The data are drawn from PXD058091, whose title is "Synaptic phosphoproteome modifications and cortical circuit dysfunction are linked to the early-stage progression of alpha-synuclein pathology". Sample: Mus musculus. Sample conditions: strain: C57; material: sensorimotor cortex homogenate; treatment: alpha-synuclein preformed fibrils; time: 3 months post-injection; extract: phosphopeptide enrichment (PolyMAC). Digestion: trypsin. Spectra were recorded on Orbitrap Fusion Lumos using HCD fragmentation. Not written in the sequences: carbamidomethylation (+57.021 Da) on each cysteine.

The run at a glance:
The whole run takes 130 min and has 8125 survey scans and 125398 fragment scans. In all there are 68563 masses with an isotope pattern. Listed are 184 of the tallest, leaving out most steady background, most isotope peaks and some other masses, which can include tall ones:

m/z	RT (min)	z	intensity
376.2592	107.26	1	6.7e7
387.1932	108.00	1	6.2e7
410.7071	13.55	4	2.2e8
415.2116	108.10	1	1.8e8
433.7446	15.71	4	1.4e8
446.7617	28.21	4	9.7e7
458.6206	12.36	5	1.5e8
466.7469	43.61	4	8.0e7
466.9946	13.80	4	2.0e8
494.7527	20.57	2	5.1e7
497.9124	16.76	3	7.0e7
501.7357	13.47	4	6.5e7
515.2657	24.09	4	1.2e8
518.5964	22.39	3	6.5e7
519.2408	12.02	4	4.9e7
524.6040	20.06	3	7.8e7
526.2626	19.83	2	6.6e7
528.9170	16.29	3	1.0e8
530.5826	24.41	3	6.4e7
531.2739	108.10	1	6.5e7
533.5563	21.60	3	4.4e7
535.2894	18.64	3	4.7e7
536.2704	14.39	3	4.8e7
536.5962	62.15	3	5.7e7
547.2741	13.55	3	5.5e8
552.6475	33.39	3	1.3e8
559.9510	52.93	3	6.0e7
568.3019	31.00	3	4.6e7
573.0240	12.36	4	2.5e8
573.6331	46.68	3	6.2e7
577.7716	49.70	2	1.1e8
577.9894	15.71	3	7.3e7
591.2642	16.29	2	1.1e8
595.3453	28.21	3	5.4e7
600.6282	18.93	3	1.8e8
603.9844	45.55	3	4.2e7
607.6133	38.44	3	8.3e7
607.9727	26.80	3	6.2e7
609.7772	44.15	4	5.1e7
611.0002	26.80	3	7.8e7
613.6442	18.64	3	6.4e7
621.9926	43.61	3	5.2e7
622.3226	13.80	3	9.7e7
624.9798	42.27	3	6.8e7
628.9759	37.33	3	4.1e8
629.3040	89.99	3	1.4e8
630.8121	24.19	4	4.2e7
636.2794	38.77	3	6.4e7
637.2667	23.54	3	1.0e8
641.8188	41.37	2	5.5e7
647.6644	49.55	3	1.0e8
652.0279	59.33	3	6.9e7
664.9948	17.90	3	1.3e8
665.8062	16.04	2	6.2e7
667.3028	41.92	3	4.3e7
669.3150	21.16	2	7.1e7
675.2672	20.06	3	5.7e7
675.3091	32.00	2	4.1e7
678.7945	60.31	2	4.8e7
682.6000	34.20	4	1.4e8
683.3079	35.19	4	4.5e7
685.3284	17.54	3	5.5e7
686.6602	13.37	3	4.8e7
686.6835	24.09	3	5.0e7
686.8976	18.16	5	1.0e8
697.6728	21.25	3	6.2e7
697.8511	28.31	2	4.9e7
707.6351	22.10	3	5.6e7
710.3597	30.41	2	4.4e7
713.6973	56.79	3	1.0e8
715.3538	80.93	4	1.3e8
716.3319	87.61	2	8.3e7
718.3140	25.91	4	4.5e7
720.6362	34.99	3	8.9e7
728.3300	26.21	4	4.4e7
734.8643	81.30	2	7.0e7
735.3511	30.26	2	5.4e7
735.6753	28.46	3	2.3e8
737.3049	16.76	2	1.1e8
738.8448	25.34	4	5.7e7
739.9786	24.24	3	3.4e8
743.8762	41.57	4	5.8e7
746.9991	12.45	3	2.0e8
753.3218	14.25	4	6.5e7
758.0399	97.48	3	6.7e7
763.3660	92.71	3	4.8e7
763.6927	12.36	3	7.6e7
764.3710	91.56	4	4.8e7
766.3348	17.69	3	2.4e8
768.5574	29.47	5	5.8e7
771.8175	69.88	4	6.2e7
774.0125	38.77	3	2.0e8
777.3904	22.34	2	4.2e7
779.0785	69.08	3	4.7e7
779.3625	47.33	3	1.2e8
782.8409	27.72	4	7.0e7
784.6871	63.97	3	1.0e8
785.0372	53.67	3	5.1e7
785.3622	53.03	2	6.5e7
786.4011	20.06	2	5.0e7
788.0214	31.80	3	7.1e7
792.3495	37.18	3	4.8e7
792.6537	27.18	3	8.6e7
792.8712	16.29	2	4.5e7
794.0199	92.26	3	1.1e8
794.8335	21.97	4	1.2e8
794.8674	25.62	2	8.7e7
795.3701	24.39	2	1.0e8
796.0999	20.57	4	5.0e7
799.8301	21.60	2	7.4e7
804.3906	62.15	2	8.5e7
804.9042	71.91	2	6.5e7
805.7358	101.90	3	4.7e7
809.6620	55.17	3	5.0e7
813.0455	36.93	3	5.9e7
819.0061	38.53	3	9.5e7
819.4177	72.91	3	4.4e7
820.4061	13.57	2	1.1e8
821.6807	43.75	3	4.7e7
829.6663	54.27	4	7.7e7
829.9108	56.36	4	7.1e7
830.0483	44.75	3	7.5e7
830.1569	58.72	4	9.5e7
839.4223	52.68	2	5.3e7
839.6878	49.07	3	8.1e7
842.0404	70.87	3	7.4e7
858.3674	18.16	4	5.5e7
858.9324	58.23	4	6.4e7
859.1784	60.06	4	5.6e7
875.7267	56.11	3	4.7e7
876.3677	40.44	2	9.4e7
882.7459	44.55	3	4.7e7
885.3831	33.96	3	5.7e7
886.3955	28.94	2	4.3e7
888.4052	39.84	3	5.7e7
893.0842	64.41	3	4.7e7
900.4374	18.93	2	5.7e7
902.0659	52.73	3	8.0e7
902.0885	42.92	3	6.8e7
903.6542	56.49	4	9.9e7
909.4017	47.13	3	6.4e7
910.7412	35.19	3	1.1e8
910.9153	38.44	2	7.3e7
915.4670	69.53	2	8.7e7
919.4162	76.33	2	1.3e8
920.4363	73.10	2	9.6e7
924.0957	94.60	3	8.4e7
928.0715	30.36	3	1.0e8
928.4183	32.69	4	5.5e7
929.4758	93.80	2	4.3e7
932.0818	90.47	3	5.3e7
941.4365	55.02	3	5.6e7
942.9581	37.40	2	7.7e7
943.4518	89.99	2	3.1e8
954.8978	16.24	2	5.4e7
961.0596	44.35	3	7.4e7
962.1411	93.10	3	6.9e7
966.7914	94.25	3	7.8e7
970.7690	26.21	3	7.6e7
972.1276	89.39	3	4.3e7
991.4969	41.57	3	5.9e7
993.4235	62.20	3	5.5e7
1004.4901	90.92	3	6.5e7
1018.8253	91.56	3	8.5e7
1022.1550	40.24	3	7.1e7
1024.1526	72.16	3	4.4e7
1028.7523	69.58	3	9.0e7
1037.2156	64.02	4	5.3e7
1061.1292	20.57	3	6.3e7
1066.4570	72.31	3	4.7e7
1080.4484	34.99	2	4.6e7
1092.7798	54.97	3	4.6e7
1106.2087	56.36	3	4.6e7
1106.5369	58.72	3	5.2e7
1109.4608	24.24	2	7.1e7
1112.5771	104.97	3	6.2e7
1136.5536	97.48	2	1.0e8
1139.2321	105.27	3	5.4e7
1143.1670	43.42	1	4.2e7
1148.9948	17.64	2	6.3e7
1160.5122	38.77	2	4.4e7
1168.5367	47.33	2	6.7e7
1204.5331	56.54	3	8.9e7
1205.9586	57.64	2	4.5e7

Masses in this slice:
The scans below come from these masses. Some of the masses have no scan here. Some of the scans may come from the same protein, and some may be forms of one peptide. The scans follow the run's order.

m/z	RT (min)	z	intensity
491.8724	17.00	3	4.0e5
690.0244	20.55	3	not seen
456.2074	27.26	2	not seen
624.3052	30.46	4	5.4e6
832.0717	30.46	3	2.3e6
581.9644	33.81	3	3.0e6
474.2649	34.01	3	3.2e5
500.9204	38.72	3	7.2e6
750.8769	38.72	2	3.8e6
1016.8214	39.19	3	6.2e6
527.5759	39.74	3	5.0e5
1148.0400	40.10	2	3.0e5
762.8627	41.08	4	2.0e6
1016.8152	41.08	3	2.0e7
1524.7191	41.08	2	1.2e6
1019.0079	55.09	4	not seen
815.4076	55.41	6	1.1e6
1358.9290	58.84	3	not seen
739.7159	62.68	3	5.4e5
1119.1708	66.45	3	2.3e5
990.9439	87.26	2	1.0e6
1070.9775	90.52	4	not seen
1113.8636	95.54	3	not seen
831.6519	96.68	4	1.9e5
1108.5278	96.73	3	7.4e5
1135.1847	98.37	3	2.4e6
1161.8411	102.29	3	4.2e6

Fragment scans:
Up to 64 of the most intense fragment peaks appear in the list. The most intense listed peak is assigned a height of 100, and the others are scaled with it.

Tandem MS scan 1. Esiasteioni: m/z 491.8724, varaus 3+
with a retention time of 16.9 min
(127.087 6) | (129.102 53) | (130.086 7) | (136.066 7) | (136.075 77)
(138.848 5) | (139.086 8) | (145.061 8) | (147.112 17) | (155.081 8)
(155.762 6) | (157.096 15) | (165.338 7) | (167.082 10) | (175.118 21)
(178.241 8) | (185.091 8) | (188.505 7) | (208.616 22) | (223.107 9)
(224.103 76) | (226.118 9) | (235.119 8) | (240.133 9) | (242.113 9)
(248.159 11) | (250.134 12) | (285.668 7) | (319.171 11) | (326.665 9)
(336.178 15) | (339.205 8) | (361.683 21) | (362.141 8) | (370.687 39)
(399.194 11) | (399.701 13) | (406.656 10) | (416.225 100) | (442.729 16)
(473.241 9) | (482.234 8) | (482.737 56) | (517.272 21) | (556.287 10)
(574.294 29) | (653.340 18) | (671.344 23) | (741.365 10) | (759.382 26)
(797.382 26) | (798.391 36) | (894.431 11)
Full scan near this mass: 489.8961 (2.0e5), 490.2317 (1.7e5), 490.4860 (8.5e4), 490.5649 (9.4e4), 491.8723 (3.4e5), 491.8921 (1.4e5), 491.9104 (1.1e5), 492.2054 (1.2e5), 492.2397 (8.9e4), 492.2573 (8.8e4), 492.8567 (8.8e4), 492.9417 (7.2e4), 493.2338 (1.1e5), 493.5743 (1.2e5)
Best match: SGYSSPGS(+79.97)PGTPGSR - 0.90; or SGYSS(+79.97)PGSPGTPGSR - 0.05
Too few site-determining ions to place the modification firmly.
From: Microtubule-associated protein tau (Mapt, P10637)
Annotation for the first candidate:
ion	m/z
y4	416.225
immonium Y	136.075
int(SPG-H2O)	224.103
y8-H3PO4^2	370.687
y6	574.294
y9-H3PO4	797.382
y7	671.344
y4^2	208.616
y5	517.272
y1	175.118
y7-H2O	653.340
int(SP-CO)	157.096
y7^2	336.178
y5-H2O^2	250.134
y3	319.171
y4-NH3	399.194
y6-H2O	556.287
int(SP-H2O)	167.082
int(SPG)	242.113
int(PG)	155.081
b2	145.061
int(SP)	185.091
int(PG-CO)	127.087

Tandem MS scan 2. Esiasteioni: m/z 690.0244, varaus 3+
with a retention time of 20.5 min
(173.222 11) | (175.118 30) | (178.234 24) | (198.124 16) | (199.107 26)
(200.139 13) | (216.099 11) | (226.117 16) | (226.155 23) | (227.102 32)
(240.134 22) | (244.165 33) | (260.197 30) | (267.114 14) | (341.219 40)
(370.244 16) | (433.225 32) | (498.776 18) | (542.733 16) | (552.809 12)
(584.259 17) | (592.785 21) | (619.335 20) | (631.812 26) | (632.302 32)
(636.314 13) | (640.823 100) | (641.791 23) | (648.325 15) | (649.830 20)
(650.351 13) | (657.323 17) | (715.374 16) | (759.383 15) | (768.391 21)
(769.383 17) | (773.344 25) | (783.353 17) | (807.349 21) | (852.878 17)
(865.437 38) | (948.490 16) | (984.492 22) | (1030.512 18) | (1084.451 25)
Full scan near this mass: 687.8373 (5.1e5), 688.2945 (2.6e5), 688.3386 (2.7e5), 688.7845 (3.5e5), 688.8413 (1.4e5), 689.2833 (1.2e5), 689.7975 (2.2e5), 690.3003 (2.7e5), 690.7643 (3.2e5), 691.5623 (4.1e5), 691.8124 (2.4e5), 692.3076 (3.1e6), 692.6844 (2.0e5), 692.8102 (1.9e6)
Best match: IPAKTTPSPKT(+79.97)PPGSGEPPK picked at isotope +1 - 0.50; or IPAKTTPS(+79.97)PKTPPGSGEPPK picked at isotope +1 - 0.20; or IPAKTT(+79.97)PSPKTPPGSGEPPK picked at isotope +1 - 0.10; or other - 0.20
Too few site-determining ions to place the modification firmly.
From: Microtubule-associated protein tau (Mapt, P10637), if the peptide is right
Annotation for the first candidate:
ion	m/z
y3	341.219
y9	865.437
y2	244.165
y9^2	433.225
y2-H2O	226.155
y8	768.391
y10-H3PO4	948.490
b12^2	650.351
y12^2	636.314

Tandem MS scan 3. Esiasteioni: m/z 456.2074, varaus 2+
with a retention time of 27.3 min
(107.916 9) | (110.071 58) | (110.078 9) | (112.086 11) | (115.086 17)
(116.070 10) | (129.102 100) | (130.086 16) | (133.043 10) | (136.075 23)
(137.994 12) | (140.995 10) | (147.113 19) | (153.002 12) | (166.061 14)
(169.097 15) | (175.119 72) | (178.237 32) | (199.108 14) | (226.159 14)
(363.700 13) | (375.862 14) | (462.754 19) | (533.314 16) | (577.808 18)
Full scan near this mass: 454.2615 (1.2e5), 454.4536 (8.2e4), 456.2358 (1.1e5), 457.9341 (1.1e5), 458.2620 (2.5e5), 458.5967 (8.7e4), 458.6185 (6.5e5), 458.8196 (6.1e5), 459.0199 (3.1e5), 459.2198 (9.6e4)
Best match: no reliable match

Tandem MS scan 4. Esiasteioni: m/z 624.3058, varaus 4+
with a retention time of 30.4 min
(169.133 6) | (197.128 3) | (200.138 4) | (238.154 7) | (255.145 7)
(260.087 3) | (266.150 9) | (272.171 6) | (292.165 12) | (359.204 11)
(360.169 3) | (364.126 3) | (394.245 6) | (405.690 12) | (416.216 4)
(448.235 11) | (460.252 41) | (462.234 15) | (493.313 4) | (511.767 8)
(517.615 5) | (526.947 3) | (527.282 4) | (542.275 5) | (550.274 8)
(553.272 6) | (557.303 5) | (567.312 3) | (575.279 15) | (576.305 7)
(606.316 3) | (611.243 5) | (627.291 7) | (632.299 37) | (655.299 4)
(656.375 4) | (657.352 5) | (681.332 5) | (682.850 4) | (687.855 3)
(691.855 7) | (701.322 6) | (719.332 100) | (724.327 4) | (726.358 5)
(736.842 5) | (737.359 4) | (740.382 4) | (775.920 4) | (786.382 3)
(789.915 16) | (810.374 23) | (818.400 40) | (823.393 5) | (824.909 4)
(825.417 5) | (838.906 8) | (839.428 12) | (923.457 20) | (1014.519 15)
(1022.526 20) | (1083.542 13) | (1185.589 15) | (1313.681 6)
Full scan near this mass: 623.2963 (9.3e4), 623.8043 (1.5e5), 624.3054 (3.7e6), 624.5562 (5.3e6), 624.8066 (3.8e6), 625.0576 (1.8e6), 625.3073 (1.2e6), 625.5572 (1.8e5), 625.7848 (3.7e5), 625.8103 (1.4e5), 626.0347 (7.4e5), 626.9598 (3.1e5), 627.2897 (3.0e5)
Best match: AKTDHGAEIVYKS(+79.97)PVVSGDTSPR - 0.99
From: Microtubule-associated protein tau (Mapt, P10637)
Annotation:
ion	m/z
y7	719.332
y4	460.252
y8	818.400
y6	632.299
b8	810.374
b10	1022.526
b9	923.457
b15-H3PO4^2	789.915
b11	1185.589
b9^2	462.234
y10	1014.519
y5	575.279
y11-H3PO4	1083.542
int(YK)	292.165
b8^2	405.690
y3	359.204
b10^2	511.767
b15^2	838.906
y2-NH3	255.145
b13-H3PO4^2	691.855
b12	1313.681
y2	272.171
int(PV-CO)	169.133
y7-H2O	701.322
b5	553.272
b7	681.332
b12^2	657.352
y13^2	736.842
y11-H3PO4^2	542.275
b2	200.138
b4	416.216
b14-H3PO4^2	740.382
int(S(+79.97)PV)	364.126
y14^2	786.382
int(SGD)	260.087
int(PV)	197.128
y7^2	360.169
y13-H3PO4^2	687.855
y12-H3PO4^2	606.316

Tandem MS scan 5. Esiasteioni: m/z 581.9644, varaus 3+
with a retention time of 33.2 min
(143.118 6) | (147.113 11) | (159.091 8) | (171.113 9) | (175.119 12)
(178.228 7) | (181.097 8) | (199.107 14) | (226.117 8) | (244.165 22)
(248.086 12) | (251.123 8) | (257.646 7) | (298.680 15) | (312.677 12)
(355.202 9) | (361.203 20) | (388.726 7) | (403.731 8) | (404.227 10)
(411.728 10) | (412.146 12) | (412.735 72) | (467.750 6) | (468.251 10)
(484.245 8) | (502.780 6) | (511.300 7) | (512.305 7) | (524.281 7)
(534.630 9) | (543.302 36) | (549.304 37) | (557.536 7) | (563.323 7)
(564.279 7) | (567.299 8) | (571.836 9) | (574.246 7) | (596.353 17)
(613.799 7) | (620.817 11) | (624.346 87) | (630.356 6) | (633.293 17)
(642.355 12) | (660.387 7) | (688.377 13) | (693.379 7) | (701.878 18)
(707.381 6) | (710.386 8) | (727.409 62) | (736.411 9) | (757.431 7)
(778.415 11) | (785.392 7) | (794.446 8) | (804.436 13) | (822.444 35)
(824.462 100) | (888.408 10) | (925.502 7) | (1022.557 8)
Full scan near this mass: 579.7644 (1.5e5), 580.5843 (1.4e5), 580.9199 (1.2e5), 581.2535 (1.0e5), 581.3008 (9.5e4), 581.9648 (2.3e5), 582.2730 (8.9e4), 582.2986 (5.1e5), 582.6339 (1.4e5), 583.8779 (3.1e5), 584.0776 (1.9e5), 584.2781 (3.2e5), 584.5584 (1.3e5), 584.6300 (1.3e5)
Best match: S(+79.97)RTPSLPTPPTREPK - 0.75; or SRT(+79.97)PSLPTPPTREPK - 0.10; or SRTPS(+79.97)LPTPPTREPK - 0.10
Too few site-determining ions to place the modification firmly.
From: Microtubule-associated protein tau (Mapt, P10637)
Annotation for the first candidate:
ion	m/z
y7	824.462
b6-H3PO4	624.346
y7^2	412.735
y6	727.409
precursor-H3PO4^3	549.304
b8-H3PO4	822.444
y2	244.165
b7-H3PO4^2	361.203
b13-H3PO4^2	701.878
int(TP)	199.107
b6-H3PO4^2	312.677
y1	147.113
b8-H3PO4^2	411.728
int(TP-CO)	171.113
int(TP-H2O)	181.097
y9	1022.557
y6-NH3	710.386
y7-H2O^2	403.731
y4-H2O	511.300
y8	925.502
y9-H2O^2	502.780
y5	630.356

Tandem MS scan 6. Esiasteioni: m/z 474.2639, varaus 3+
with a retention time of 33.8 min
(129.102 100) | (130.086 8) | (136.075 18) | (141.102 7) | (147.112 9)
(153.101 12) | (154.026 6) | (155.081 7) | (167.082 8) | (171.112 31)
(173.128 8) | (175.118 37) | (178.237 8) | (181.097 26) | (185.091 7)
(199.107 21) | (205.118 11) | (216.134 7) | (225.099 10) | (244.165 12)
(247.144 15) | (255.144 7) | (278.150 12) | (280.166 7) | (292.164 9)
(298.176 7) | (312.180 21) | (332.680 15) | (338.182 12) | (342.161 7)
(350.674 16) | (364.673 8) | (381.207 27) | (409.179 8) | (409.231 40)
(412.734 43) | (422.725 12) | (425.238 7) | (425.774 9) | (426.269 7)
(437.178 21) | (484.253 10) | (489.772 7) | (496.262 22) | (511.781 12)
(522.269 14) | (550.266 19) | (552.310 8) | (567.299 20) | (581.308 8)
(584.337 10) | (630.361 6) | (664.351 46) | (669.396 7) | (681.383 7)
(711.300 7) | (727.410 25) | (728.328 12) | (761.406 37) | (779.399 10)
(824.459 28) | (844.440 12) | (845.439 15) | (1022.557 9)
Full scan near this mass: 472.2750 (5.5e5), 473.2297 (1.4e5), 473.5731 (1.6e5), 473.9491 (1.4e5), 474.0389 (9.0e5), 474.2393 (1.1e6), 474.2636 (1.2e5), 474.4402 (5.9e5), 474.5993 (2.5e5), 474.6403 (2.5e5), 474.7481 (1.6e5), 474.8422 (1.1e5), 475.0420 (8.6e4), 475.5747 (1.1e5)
Best match: TPSLPTPPTREPK - 0.99
From: Microtubule-associated protein tau (Mapt, P10637)
Annotation:
ion	m/z
y1-H2O	129.102
y7^2	412.734
a2	171.112
y7	824.459
b4-H2O	381.207
b2-H2O	181.097
y6	727.410
b2	199.107
y2	244.165
y9^2	511.781
int(PTRE)	484.253
y1	147.112
y9	1022.557
y1-NH3	130.086
int(PSL-H2O)	280.166
int(PSL)	298.176
y5	630.361

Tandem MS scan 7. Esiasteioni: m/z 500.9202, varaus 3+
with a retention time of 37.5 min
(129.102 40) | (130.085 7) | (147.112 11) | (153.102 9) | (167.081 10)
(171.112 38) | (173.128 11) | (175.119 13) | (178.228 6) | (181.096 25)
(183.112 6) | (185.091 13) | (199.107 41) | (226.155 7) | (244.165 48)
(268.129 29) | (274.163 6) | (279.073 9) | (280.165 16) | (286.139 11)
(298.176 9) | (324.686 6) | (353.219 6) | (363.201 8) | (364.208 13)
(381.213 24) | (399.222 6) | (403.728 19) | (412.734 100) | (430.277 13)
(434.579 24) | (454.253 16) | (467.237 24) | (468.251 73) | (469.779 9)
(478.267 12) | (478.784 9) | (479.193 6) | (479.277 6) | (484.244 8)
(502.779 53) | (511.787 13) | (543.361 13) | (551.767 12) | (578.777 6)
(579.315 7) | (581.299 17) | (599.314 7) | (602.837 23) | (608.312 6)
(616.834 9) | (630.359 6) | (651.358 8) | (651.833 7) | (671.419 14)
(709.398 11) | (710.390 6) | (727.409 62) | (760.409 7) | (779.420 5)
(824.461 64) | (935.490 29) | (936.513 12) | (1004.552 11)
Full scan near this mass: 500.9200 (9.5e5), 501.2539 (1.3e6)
Against scan 6, this peptide measures about 79.97 Da heavier. Recurring here: scan 6's b2, y1, y2, y5, y6, y7 and y7^2. Moved by the same mass, divided by the ion's charge: scan 6's y9^2 to 551.767.
Best match: TPSLPT(+79.97)PPTREPK - 0.99
From: Microtubule-associated protein tau (Mapt, P10637)
Annotation:
ion	m/z
y7^2	412.734
y7	824.461
y6	727.409
y9-H3PO4^2	502.779
y2	244.165
b2	199.107
y1-H2O	129.102
a2	171.112
b3-H2O	268.129
b2-H2O	181.096
y12^3	467.237
b4-H2O	381.213
y11-H3PO4^2	602.837
y7-H2O^2	403.728
int(PPTRE)	581.299
int(PSL-H2O)	280.165
y8-H3PO4^2	454.253
int(PS)	185.091
y6^2	364.208
y9^2	551.767
b5-H2O	478.267
y6-H2O	709.398
y9-H3PO4	1004.552
y1	147.112
b3	286.139
int(PS-H2O)	167.081
int(PT(+79.97))	279.073
int(PSL)	298.176
y12-H3PO4^2	651.358
b6-H3PO4	579.315
y2-H2O	226.155
y1-NH3	130.085
y10^2	608.312
b4	399.222
y5	630.359

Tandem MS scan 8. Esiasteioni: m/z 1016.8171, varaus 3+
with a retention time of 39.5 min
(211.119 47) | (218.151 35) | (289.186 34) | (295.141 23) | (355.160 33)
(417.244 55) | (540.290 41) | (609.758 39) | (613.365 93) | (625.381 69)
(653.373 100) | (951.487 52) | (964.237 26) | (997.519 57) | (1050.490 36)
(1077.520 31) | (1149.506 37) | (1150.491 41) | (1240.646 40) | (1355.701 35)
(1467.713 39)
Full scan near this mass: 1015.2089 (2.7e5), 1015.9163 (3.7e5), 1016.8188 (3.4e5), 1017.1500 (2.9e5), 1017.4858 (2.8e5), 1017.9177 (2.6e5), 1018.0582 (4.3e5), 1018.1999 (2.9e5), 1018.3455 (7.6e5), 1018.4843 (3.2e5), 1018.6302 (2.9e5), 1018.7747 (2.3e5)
Best match: ARPSQLPEQSSSAQQNGSVSDIS(+79.97)PVQAAK picked at isotope +1 - 0.75; or ARPSQLPEQSSSAQQNGSVS(+79.97)DISPVQAAK picked at isotope +1 - 0.15; or other - 0.10
Too few site-determining ions to place the modification firmly.
From: Isoform 1 of Kinesin-like protein KIF2A (Kif2a, P28740-1) (or a close relative)
Annotation for the first candidate:
ion	m/z
b6	653.373
y6	613.365
y10-H3PO4	997.519
y4	417.244
b2-NH3	211.119
b5	540.290
y13-H3PO4	1240.646
b14	1467.713
y22^2	1149.506
y2	218.151
y3	289.186
int(PEQ)	355.160
b10-NH3	1077.520

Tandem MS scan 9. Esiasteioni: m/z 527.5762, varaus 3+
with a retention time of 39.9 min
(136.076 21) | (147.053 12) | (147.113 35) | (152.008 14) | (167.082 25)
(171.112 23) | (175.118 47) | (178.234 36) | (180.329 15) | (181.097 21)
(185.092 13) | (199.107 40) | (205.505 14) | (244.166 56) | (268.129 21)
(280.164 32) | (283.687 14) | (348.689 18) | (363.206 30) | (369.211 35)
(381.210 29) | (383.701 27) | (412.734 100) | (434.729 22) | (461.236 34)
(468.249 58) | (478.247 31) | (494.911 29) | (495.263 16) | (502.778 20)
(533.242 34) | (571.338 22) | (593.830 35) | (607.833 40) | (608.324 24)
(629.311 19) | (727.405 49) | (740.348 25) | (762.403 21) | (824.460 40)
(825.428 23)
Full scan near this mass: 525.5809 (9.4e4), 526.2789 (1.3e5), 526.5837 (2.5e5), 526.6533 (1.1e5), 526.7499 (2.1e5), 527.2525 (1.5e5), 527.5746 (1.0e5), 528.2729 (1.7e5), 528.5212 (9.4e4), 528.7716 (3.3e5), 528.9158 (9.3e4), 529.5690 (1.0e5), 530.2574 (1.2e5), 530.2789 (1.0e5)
Compared with scan 7, this peptide measures about 79.97 Da heavier. The peaks in common include that scan's y1, y2, y6, y7 and y7^2.
Best match: T(+79.97)PSLPT(+79.97)PPTREPK - 0.60; or TPS(+79.97)LPT(+79.97)PPTREPK - 0.40
Too few site-determining ions to place the modification firmly.
From: Microtubule-associated protein tau (Mapt, P10637)
Annotation for the first candidate:
ion	m/z
y7^2	412.734
y2	244.166
y6	727.405
y7	824.460
y1	147.113
precursor-H3PO4^3	494.911
b4-H3PO4	381.210
b3-H3PO4	268.129
b2-H3PO4	181.097
y9-H3PO4^2	502.778

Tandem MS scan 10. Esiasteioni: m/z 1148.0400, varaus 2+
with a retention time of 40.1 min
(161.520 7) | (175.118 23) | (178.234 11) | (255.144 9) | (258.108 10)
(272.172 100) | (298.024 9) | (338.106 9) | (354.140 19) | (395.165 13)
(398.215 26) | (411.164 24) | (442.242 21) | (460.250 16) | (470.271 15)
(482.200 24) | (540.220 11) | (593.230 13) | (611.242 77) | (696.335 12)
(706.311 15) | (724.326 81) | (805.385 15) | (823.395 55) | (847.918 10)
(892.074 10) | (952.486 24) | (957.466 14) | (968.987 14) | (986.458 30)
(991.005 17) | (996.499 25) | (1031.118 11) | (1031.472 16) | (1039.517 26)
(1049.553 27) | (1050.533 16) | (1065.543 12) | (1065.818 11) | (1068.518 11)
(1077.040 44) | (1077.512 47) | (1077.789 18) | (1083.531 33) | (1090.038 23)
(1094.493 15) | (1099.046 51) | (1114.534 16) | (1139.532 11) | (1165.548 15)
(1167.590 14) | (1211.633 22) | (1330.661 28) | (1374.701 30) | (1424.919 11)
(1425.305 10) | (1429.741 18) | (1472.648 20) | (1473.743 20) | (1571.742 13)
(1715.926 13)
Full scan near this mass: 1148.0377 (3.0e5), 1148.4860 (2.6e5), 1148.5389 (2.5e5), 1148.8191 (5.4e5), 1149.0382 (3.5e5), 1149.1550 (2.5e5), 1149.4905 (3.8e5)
Relative to scan 4, this peptide measures about 199.13 Da lighter. The peaks in common include scan 4's y2. Moved by the same mass: that scan's b5 to 354.140 (b3 here), b7 to 482.200 (b5 here), b8 to 611.242 (b6 here), b9 to 724.326 (b7 here), b10 to 823.395 (b8 here).
Best match: TDHGAEIVYKSPVVSGDTS(+79.97)PR - 0.95
From: Microtubule-associated protein tau (Mapt, P10637)
Annotation:
ion	m/z
y2	272.172
b7	724.326
b6	611.242
b8	823.395
precursor-H3PO4^2	1099.046
y11-H3PO4	1083.531
y13-H3PO4	1374.701
b9	986.458
y10-H3PO4	996.499
b5	482.200
b4	411.164
y1	175.118
y12-H3PO4	1211.633
y4-H3PO4	442.242
b3	354.140
y19-H3PO4^2	991.005
y19-NH3^2	1031.472
b8-H2O	805.385
y10	1094.493
b7-H2O	706.311
y14	1571.742
b6-H2O	593.230
int(HGAE)	395.165
a7	696.335
y4	540.220
precursor-NH3^2	1139.532
int(GAE)	258.108
y2-NH3	255.144

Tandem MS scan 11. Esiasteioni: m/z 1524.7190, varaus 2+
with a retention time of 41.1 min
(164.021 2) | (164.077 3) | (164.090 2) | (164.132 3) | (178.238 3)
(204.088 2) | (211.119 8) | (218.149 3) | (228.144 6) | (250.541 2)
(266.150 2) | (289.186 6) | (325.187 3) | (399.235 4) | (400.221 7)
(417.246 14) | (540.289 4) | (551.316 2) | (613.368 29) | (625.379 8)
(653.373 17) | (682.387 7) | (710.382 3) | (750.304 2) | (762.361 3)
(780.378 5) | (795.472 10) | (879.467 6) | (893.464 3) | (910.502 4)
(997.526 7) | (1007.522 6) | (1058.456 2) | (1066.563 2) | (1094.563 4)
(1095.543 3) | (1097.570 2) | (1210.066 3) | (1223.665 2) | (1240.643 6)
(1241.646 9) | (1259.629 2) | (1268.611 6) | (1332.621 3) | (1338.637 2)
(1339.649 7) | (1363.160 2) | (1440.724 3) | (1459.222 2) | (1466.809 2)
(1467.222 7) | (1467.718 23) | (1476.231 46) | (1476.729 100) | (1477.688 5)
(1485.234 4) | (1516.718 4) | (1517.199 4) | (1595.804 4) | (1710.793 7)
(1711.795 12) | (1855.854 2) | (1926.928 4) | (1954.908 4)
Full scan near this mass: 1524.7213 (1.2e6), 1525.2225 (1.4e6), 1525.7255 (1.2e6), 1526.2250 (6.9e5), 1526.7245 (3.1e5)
Best match: ARPSQLPEQSSSAQQN(+0.98)GSVSDIS(+79.97)PVQAAK - 0.90
From: Isoform 1 of Kinesin-like protein KIF2A (Kif2a, P28740-1) (or a close relative)
Annotation:
ion	m/z
y6	613.368
b14	1467.718
b6	653.373
y4	417.246
b16 iso1	1711.795
y8-H3PO4	795.472
y13-H3PO4 iso1	1241.646
a6	625.379
b2-NH3	211.119
y10-H3PO4	997.526
y7-H3PO4	682.387
b16	1710.793
y4-NH3	400.221
b13	1339.649
y13-H3PO4	1240.643
b12	1268.611
b2	228.144
y3	289.186
b9	1007.522
b8	879.467
y7	780.378
b5	540.289
y19	1954.908
b15	1595.804
y9-H3PO4	910.502
y4-H2O	399.235
b10	1094.563
int(PVQ)	325.187
y7-H2O	762.361
y2	218.149
y8	893.464
y13	1338.637
a10	1066.563

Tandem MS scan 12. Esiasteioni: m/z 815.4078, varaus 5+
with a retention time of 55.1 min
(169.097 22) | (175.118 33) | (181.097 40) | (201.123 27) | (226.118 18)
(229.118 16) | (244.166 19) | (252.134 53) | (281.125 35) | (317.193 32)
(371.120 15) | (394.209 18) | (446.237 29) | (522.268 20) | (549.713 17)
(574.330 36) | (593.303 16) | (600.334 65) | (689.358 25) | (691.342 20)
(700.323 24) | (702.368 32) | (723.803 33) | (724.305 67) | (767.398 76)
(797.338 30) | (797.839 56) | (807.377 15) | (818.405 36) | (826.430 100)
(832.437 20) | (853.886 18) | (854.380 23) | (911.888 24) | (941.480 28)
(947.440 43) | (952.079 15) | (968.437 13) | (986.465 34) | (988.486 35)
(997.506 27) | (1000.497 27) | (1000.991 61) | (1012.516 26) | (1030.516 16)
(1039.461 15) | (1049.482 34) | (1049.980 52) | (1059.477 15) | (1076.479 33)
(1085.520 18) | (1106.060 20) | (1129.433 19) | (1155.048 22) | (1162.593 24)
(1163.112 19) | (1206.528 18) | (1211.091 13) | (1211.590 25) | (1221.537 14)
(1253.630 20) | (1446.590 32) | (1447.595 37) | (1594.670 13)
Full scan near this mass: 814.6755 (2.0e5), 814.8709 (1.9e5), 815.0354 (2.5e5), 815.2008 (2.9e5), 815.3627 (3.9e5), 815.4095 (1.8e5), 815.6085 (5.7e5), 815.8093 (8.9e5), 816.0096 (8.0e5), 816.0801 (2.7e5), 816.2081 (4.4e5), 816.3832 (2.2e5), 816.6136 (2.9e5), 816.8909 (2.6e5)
Best match: APSHRPCLS(+79.97)PTRPTLGSSDPLIKPSSPAVCPEPATSPK - 0.60; or APS(+79.97)HRPCLSPTRPTLGSSDPLIKPSSPAVCPEPATSPK - 0.25; or other - 0.15
Too few site-determining ions to place the modification firmly.
From: a variant or close relative of Microtubule-associated protein tau (Mapt, P10637)
Annotation for the first candidate:
ion	m/z
y8	826.430
y6	600.334
b19-H3PO4^2 iso1	1000.991
b19^2 iso1	1049.980
y16-NH3^2	818.405
b9-H3PO4	988.486
b19^2	1049.482
y9	986.465
b19-H3PO4^2	1000.497
b22^2 iso1	1211.590
b2	169.097
y12	1253.630
y2	244.166
y10	1085.520
b22^2	1211.091

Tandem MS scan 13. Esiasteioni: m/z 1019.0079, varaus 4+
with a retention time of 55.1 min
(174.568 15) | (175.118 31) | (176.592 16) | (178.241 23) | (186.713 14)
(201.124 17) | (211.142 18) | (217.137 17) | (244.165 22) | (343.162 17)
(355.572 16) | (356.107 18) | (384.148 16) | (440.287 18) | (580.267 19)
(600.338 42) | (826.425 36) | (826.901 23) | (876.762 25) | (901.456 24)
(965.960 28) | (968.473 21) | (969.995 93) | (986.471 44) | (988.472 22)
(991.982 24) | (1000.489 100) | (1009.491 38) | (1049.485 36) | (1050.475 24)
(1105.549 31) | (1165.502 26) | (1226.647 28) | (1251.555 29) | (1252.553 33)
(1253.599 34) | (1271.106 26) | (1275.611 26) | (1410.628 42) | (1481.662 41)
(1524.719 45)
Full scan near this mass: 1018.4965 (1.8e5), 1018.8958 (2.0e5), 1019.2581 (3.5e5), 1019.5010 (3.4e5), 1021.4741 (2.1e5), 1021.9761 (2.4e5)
Best match: APSHRPCLS(+79.97)PTRPTLGSSDPLIKPSSPAVCPEPATSPK - 0.45; or APS(+79.97)HRPCLSPTRPTLGSSDPLIKPSSPAVCPEPATSPK - 0.40; or other - 0.15
Too few site-determining ions to place the modification firmly.
From: a variant or close relative of Microtubule-associated protein tau (Mapt, P10637)
Annotation for the first candidate:
ion	m/z
b19-H3PO4^2	1000.489
y15	1524.719
y9	986.471
y6	600.338
y8	826.425
b19^2	1049.485
y12	1253.599
b21-H3PO4^2	1105.549
b10-H2O	1165.502
b8-H2O	901.456
b18^2	991.982
y2	244.165
b9-H3PO4	988.472
int(SSPA)	343.162

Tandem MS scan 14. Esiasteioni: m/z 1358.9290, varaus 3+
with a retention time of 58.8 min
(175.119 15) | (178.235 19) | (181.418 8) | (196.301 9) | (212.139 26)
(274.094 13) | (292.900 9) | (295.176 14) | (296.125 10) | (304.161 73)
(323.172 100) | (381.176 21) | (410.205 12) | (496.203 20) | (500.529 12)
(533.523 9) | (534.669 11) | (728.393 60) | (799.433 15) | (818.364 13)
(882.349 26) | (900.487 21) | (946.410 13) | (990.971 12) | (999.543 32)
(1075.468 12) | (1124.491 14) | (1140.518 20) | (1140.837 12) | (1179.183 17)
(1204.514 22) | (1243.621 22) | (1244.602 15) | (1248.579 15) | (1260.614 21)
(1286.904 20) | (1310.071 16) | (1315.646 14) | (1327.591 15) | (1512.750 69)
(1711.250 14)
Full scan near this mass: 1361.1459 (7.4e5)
Best match: ES(+79.97)PPQPPADDGAEEPGSETSDAKSTPTAEDVTAPLVDER picked at isotope +2 - 0.20; or ESPPQPPADDGAEEPGSETSDAKST(+79.97)PTAEDVTAPLVDER picked at isotope +2 - 0.15; or ESPPQPPADDGAEEPGSETSDAKS(+79.97)TPTAEDVTAPLVDER picked at isotope +2 - 0.05; or ESPPQPPADDGAEEPGSETS(+79.97)DAKSTPTAEDVTAPLVDER picked at isotope +2 - 0.05; or other - 0.55
Too few site-determining ions to place the modification firmly.
From: Microtubule-associated protein tau (Mapt, P10637), if the peptide is right
Annotation for the first candidate:
ion	m/z
int(PPQ)	323.172
y2	304.161
y14	1512.750
y6	728.393
y9	999.543
y11	1243.621
y8	900.487
int(PPAD)	381.176
int(PPADD)	496.203
y1	175.119
y7	799.433
b3-H3PO4	296.125

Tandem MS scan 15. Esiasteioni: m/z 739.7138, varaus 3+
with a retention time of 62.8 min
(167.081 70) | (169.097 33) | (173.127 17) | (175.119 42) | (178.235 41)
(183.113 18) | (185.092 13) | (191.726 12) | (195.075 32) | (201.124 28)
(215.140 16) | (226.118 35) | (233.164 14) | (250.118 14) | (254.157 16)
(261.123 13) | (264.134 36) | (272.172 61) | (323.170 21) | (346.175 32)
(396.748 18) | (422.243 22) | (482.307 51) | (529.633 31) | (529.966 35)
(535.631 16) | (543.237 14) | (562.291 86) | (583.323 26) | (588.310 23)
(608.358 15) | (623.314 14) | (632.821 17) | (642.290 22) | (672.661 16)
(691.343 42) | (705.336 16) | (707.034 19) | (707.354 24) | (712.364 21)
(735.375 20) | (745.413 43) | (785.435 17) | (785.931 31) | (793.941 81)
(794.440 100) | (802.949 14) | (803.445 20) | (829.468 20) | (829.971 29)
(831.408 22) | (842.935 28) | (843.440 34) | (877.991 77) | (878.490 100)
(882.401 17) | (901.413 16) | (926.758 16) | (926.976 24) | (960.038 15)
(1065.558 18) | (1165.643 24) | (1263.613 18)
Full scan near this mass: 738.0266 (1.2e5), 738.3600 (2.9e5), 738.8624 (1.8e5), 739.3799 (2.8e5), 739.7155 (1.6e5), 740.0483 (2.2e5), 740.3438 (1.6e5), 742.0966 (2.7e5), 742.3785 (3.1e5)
Best match: VTYPAPPQVPPTRYS(+79.97)PIPR picked at isotope +1 - 0.90; or VTYPAPPQVPPT(+79.97)RYSPIPR picked at isotope +1 - 0.05
Too few site-determining ions to place the modification firmly.
From: Disks large homolog 3 (Dlg3, P70175)
Annotation for the first candidate:
ion	m/z
y14-H3PO4^2 iso1	794.440
y16-H3PO4^2 iso1	878.490
y14-H3PO4^2	793.941
y16-H3PO4^2	877.991
y2	272.172
y4	482.307
y13-H3PO4^2	745.413
y1	175.119
y14^2 iso1	843.440
b3-H2O	346.175
y15-H3PO4^2 iso1	829.971
y14^2	842.935
b2	201.124
y10-H3PO4^2	583.323
y16^2	926.976
y10-H3PO4	1165.643
int(PPQV)	422.243
int(PPQ)	323.170
y15-H3PO4^2	829.468
b2-H2O	183.113
y10	1263.613
a2	173.127
y10-H2O^2	623.314

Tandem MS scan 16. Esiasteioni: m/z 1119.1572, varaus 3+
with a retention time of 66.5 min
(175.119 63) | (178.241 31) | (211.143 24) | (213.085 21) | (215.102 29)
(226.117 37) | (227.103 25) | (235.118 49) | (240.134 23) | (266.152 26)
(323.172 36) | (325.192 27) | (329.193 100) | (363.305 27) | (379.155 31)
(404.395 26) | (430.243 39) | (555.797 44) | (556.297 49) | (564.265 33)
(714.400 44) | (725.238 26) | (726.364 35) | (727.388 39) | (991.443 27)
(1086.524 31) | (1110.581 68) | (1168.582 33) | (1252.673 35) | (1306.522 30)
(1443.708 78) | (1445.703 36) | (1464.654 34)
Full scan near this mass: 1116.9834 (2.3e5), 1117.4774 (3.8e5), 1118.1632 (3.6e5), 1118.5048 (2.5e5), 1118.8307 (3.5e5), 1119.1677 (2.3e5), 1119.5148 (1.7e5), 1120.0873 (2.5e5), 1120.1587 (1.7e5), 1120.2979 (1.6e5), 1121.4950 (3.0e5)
Best match: LGS(+79.97)EEEVDEDLTVDESSQDSPPSQASLTPGR picked at isotope +1 - 0.55; or other - 0.45
From: Microtubule-associated protein tau (Mapt, P10637), if the peptide is right
Annotation:
ion	m/z
y3	329.193
y11	1110.581
y1	175.119
y11^2 iso1	556.297
y11^2	555.797
y4	430.243
y21^2	1086.524
b6	725.238
b3-H3PO4	240.134

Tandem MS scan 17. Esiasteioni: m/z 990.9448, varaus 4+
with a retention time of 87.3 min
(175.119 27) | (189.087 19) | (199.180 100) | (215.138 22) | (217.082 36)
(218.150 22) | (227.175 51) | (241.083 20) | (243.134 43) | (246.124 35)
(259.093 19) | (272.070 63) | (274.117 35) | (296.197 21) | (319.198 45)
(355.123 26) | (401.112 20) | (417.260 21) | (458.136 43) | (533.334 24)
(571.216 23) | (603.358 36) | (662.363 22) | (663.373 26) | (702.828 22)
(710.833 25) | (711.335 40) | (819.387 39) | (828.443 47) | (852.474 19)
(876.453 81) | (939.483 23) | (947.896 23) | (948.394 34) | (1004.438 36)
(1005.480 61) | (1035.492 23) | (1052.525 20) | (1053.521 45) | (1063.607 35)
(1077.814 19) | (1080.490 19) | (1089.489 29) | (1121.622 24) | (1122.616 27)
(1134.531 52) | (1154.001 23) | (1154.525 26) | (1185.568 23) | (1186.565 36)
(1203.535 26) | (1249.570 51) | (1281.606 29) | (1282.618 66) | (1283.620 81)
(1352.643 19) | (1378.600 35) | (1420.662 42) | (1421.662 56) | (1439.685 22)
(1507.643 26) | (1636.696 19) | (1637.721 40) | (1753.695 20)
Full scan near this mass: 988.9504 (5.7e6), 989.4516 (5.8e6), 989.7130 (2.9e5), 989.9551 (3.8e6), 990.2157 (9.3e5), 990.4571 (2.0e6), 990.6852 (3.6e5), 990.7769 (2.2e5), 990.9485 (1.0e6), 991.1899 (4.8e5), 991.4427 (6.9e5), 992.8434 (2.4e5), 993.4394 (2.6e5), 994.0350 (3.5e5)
Best match: QCEGITS(+79.97)PEGSKSIVEGIIEEEEEDEEGSESVNKR picked at isotope +1 - 0.65; or QCEGIT(+79.97)SPEGSKSIVEGIIEEEEEDEEGSESVNKR picked at isotope +1 - 0.10; or Q(+0.98)CEGITS(+79.97)PEGSKSIVEGIIEEEEEDEEGSESVNKR - 0.05; or other - 0.20
From: Protein phosphatase methylesterase 1 (Ppme1, Q8BVQ5), if the peptide is right
Annotation for the first candidate:
ion	m/z
y8	876.453
b2-NH3	272.070
y9	1005.480
y10	1134.531
y11	1249.570
b4-NH3	458.136
y5	603.358
y17^2	1004.438
y12	1378.600
y16^2 iso1	948.394
y19^2	1089.489
y1	175.119
y13	1507.643
y21^2	1203.535
y20^2	1154.001
y28^3	1035.492
b5-NH3	571.216
y16^2	947.896
y26^2	1439.685
y3	417.260
b3-NH3	401.112
y19-H2O^2	1080.490
y14	1636.696

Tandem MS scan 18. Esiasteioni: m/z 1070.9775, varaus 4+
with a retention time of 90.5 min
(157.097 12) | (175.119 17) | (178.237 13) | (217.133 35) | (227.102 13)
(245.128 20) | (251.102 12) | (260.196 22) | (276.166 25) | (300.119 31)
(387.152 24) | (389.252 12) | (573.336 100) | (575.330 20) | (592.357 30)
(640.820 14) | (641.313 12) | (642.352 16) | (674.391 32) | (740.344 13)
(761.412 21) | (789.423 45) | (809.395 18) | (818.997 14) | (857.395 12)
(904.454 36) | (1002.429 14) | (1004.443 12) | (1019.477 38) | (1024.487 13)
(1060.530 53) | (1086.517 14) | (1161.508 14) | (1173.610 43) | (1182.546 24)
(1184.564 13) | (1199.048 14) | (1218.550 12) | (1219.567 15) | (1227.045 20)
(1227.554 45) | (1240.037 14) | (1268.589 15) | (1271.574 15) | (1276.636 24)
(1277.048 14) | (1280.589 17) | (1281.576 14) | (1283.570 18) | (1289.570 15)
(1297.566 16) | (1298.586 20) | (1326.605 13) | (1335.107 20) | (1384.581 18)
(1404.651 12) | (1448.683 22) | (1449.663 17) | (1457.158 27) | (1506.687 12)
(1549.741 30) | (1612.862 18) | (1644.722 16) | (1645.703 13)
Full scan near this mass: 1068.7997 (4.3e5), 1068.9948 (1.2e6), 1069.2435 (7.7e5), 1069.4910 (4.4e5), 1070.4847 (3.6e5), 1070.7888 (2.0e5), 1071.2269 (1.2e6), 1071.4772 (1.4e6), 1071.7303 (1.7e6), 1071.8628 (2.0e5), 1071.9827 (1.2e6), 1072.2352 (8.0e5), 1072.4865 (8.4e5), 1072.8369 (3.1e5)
Best match: VKEFGISPSDIPFSQGGGSRPDLS(+79.97)PSYDYDDFS(+79.97)PSITR - 0.55; or VKEFGISPSDIPFS(+79.97)QGGGSRPDLSPSYDYDDFS(+79.97)PSITR - 0.20; or VKEFGISPSDIPFSQGGGS(+79.97)RPDLSPSYDYDDFS(+79.97)PSITR - 0.10
Too few site-determining ions to place the modification firmly.
From: Isoform 1 of Kinesin-like protein KIF2A (Kif2a, P28740-1)
Annotation for the first candidate:
ion	m/z
y5	573.336
b10	1060.530
y7-H3PO4	789.423
b11	1173.610
y9-H3PO4	1019.477
y8-H3PO4	904.454
b6	674.391
int(PSD)	300.119
y2	276.166
int(SPSD)	387.152
y10-H3PO4	1182.546
b7	761.412
y1	175.119
y6-H3PO4	642.352
y11-H3PO4	1297.566
y14-H3PO4	1644.722
y8	1002.429
y6	740.344
y3	389.252

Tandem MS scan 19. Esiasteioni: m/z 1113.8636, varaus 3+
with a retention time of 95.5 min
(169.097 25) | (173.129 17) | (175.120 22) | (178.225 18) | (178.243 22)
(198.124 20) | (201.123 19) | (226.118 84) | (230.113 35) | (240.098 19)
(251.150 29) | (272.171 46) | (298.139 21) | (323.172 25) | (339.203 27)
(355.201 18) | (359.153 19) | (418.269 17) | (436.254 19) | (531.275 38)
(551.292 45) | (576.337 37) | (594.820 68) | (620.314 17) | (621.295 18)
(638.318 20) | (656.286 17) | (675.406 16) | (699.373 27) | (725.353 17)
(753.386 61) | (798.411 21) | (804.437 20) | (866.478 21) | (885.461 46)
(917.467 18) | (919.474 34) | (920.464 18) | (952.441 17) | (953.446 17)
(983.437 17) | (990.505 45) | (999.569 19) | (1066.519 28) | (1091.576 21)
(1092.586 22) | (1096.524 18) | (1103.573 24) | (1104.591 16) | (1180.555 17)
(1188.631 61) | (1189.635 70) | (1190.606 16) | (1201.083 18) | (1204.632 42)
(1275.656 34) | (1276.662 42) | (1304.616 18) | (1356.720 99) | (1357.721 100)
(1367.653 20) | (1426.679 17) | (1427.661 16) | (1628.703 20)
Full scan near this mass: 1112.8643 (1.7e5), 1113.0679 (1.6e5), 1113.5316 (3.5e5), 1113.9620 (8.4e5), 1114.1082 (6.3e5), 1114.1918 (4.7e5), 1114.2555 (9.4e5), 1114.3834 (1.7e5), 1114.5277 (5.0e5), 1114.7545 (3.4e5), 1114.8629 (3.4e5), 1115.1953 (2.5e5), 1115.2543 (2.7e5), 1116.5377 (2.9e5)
Best match: HLSNVSSTGS(+79.97)IDM(+15.99)VDSPQLATLADEVSASLAK - 0.45; or HLSNVSST(+79.97)GSIDM(+15.99)VDSPQLATLADEVSASLAK - 0.30; or HLSNVSSTGSIDM(+15.99)VDS(+79.97)PQLATLADEVSASLAK - 0.15; or HLSNVSS(+79.97)TGSIDM(+15.99)VDSPQLATLADEVSASLAK - 0.10
Too few site-determining ions to place the modification firmly.
From: Microtubule-associated protein tau (Mapt, P10637)
Annotation for the first candidate:
ion	m/z
b5	551.292
y10	990.505
y12	1204.632
y13 iso1	1276.662
y6	576.337
y13	1275.656
y9	919.474
b2	251.150
int(PQL)	339.203
y11	1103.573
y8	804.437
b6	638.318
b16-H3PO4	1628.703
y2-NH3	201.123
b6-NH3	621.295
b7	725.353
b10-H3PO4 iso1	953.446
b12-H3PO4	1180.555
b6-H2O	620.314
y4	418.269
b10-H3PO4	952.441
b14-H3PO4	1426.679
y7	675.406

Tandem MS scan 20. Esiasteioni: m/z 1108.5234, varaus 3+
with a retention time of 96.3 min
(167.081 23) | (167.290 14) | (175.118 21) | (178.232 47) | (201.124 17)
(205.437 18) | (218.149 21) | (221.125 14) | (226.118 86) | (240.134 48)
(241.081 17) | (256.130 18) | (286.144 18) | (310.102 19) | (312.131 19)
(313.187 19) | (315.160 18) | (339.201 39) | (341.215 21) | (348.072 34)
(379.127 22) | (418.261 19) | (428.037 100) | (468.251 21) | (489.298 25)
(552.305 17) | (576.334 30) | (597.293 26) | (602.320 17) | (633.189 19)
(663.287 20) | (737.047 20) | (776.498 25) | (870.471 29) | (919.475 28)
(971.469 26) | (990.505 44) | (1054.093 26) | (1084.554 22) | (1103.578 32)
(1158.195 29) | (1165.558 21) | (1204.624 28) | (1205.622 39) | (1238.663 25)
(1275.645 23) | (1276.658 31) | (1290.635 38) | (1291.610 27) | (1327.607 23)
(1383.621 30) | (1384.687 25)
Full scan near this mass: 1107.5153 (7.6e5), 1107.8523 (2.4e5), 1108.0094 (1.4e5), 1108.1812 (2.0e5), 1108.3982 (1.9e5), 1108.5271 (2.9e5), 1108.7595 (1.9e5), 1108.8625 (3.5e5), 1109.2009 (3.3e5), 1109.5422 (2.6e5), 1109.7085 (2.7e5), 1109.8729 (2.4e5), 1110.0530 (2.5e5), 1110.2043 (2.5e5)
Best match: HLSNVS(+79.97)STGSIDMVDSPQLATLADEVSASLAK - 0.25; or HLS(+79.97)NVSSTGSIDMVDSPQLATLADEVSASLAK - 0.20; or HLSNVSS(+79.97)TGSIDMVDSPQLATLADEVSASLAK - 0.15; or HLSNVSSTGSIDMVDS(+79.97)PQLATLADEVSASLAK - 0.10; or other - 0.30
Too few site-determining ions to place the modification firmly.
From: Microtubule-associated protein tau (Mapt, P10637), if the peptide is right
Annotation for the first candidate:
ion	m/z
y10	990.505
y12 iso1	1205.622
y11	1103.578
y6	576.334
y12	1204.624
y9	919.475
y5	489.298
y2	218.149
y4	418.261
y2-NH3	201.124
y11^2	552.305

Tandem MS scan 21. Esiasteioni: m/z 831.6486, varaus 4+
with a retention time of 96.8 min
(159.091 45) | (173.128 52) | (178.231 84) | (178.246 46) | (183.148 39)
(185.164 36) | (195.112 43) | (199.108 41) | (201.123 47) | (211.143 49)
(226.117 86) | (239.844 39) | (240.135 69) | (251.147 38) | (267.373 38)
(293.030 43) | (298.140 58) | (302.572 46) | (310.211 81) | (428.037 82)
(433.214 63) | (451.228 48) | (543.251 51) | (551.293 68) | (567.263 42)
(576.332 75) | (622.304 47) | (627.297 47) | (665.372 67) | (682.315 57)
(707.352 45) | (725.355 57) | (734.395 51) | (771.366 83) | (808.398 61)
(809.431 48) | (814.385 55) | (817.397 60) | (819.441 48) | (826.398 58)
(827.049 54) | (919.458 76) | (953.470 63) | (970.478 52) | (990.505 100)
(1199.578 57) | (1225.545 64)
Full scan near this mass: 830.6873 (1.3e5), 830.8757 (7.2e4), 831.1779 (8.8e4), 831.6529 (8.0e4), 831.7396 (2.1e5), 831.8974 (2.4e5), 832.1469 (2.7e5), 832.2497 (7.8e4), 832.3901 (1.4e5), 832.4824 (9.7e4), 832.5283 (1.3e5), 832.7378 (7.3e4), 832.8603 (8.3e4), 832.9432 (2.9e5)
Best match: HLSNVSSTGS(+79.97)IDMVDSPQLATLADEVSASLAK - 0.30; or HLSNVSSTGSIDMVDS(+79.97)PQLATLADEVSASLAK - 0.20; or other - 0.50
Too few site-determining ions to place the modification firmly.
From: Microtubule-associated protein tau (Mapt, P10637), if the peptide is right
Annotation for the first candidate:
ion	m/z
y10	990.505
y9	919.458
y6	576.332
b5	551.293
b9-H2O^2	433.214
b8-H2O	808.398
b8	826.398
b7	725.355
y9-H2O^2	451.228
y2-NH3	201.123
b7-H2O	707.352
b2	251.147

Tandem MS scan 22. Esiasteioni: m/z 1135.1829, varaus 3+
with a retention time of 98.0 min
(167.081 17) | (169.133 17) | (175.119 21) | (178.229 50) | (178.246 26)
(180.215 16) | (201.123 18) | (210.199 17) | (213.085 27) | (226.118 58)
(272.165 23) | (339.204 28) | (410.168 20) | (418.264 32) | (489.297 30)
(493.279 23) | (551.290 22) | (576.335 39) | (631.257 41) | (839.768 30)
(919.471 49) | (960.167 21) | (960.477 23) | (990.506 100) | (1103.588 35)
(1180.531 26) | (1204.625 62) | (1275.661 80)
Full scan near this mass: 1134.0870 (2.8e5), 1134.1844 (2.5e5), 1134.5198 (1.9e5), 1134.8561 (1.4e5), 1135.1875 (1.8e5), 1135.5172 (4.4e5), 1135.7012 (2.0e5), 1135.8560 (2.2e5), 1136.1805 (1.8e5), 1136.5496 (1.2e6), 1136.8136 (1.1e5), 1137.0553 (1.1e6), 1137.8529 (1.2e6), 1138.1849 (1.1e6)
Best match: HLSNVSS(+79.97)TGSIDMVDS(+79.97)PQLATLADEVSASLAK - 0.15; or HLSNVSSTGS(+79.97)IDMVDS(+79.97)PQLATLADEVSASLAK - 0.15; or HLSNVS(+79.97)STGSIDMVDS(+79.97)PQLATLADEVSASLAK - 0.15; or HLS(+79.97)NVSSTGSIDMVDS(+79.97)PQLATLADEVSASLAK - 0.10; or other - 0.45
Too few site-determining ions to place the modification firmly.
From: Microtubule-associated protein tau (Mapt, P10637), if the peptide is right
Annotation for the first candidate:
ion	m/z
y10	990.506
y13	1275.661
y12	1204.625
int(PQ)	226.118
y9	919.471
b12-NH3^2	631.257
y6	576.335
y11	1103.588
y4	418.264
y5	489.297
b12-H3PO4	1180.531
b5	551.290
y2-NH3	201.123

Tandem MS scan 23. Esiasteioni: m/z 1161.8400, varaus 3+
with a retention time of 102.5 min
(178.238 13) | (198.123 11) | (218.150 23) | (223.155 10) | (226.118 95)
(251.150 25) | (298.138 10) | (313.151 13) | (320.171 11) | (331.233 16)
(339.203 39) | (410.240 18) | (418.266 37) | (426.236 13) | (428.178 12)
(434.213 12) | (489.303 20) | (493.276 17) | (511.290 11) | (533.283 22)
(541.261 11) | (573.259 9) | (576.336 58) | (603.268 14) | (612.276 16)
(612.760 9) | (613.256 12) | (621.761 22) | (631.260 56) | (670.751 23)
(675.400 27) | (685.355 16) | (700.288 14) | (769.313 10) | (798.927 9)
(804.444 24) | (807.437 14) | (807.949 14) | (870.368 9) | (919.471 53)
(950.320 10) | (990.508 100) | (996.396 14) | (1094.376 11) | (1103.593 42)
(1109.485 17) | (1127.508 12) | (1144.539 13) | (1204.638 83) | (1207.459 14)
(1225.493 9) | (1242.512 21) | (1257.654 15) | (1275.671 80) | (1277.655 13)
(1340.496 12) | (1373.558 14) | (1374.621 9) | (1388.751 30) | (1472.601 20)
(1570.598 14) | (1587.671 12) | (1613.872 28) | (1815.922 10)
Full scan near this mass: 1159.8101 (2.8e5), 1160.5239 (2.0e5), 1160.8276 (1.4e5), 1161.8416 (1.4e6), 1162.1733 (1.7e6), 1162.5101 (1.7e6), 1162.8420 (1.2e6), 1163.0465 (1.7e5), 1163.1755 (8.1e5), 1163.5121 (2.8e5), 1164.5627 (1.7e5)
Best match: HLS(+79.97)NVS(+79.97)STGS(+79.97)IDMVDSPQLATLADEVSASLAK - 0.25; or HLS(+79.97)NVSS(+79.97)TGS(+79.97)IDMVDSPQLATLADEVSASLAK - 0.20; or HLS(+79.97)NVS(+79.97)S(+79.97)TGSIDMVDSPQLATLADEVSASLAK - 0.20; or HLS(+79.97)NVSST(+79.97)GS(+79.97)IDMVDSPQLATLADEVSASLAK - 0.15; or other - 0.20
Too few site-determining ions to place the modification firmly.
From: Microtubule-associated protein tau (Mapt, P10637), if the peptide is right
Annotation for the first candidate:
ion	m/z
y10	990.508
int(PQ)	226.118
y12	1204.638
y13	1275.671
y6	576.336
b5	631.260
y9	919.471
y11	1103.593
int(PQL)	339.203
y4	418.266
y14	1388.751
y16	1613.872
y7	675.400
b2	251.150
y8	804.444
y2	218.150
b12-H3PO4^2	670.751
b5-H3PO4	533.283
y5	489.303
int(PQLA)	410.240
y3	331.233
y13-H2O	1257.654
a5	603.268
b14-H3PO4	1570.598
y16^2	807.437
int(SPQL)	426.236
int(SPQ)	313.151
b12-H3PO4	1340.496
int(DSPQ)	428.178
b4-H3PO4	434.213
int(PQLAT)	511.290
int(PQ-CO)	198.123
b3-H3PO4	320.171
y18	1815.922
a2	223.155
y16-NH3^2	798.927

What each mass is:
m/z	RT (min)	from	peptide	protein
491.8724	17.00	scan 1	SGYSSPGS(+79.97)PGTPGSR (site uncertain)	Mapt
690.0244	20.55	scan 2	IPAKTTPSPKT(+79.97)PPGSGEPPK picked at isotope +1 (uncertain)	Mapt, if the peptide is right
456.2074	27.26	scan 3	not assigned	-
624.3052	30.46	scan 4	AKTDHGAEIVYKS(+79.97)PVVSGDTSPR	Mapt
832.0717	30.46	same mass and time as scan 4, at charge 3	AKTDHGAEIVYKS(+79.97)PVVSGDTSPR	Mapt
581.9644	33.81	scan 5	S(+79.97)RTPSLPTPPTREPK (site uncertain)	Mapt
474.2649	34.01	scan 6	TPSLPTPPTREPK	Mapt
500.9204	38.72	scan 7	TPSLPT(+79.97)PPTREPK	Mapt
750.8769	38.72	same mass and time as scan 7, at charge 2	TPSLPT(+79.97)PPTREPK	Mapt
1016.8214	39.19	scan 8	ARPSQLPEQSSSAQQNGSVSDIS(+79.97)PVQAAK picked at isotope +1 (site uncertain)	Kif2a (or a close relative)
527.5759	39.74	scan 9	T(+79.97)PSLPT(+79.97)PPTREPK (site uncertain)	Mapt
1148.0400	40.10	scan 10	TDHGAEIVYKSPVVSGDTS(+79.97)PR	Mapt
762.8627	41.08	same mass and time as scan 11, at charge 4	ARPSQLPEQSSSAQQN(+0.98)GSVSDIS(+79.97)PVQAAK	Kif2a (or a close relative)
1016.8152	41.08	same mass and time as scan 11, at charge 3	ARPSQLPEQSSSAQQN(+0.98)GSVSDIS(+79.97)PVQAAK	Kif2a (or a close relative)
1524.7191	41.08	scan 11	ARPSQLPEQSSSAQQN(+0.98)GSVSDIS(+79.97)PVQAAK	Kif2a (or a close relative)
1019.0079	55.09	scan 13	APSHRPCLS(+79.97)PTRPTLGSSDPLIKPSSPAVCPEPATSPK (site uncertain)	a variant or close relative of Mapt
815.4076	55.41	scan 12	APSHRPCLS(+79.97)PTRPTLGSSDPLIKPSSPAVCPEPATSPK (site uncertain)	a variant or close relative of Mapt
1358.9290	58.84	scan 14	ES(+79.97)PPQPPADDGAEEPGSETSDAKSTPTAEDVTAPLVDER picked at isotope +2 (only a guess)	Mapt, if the peptide is right
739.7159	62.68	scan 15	VTYPAPPQVPPTRYS(+79.97)PIPR picked at isotope +1 (site uncertain)	Dlg3
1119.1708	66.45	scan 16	LGS(+79.97)EEEVDEDLTVDESSQDSPPSQASLTPGR picked at isotope +1 (uncertain)	Mapt, if the peptide is right
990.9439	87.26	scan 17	QCEGITS(+79.97)PEGSKSIVEGIIEEEEEDEEGSESVNKR picked at isotope +1 (uncertain)	Ppme1, if the peptide is right
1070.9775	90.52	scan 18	VKEFGISPSDIPFSQGGGSRPDLS(+79.97)PSYDYDDFS(+79.97)PSITR (site uncertain)	Kif2a
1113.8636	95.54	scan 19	HLSNVSSTGS(+79.97)IDM(+15.99)VDSPQLATLADEVSASLAK (site uncertain)	Mapt
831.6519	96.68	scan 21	HLSNVSSTGS(+79.97)IDMVDSPQLATLADEVSASLAK (only a guess)	Mapt, if the peptide is right
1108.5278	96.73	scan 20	HLSNVS(+79.97)STGSIDMVDSPQLATLADEVSASLAK (only a guess)	Mapt, if the peptide is right
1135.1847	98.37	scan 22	HLSNVSS(+79.97)TGSIDMVDS(+79.97)PQLATLADEVSASLAK (only a guess)	Mapt, if the peptide is right
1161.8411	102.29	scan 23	HLS(+79.97)NVS(+79.97)STGS(+79.97)IDMVDSPQLATLADEVSASLAK (only a guess)	Mapt, if the peptide is right

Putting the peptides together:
- Scans 1, 4, 5, 6, 7, 9, 10, 12, 13 and 19: 7 peptides of Microtubule-associated protein tau (Mapt, P10637) or of its close relatives. Scans 2, 14, 16, 20, 21, 22 and 23 may belong here too.
- Scans 8, 11 and 18: 2 peptides of Isoform 1 of Kinesin-like protein KIF2A (Kif2a, P28740-1). These scans cover residues 90-118 and 522-559 of its 716 residues. 1 of the peptides could also come from a close relative.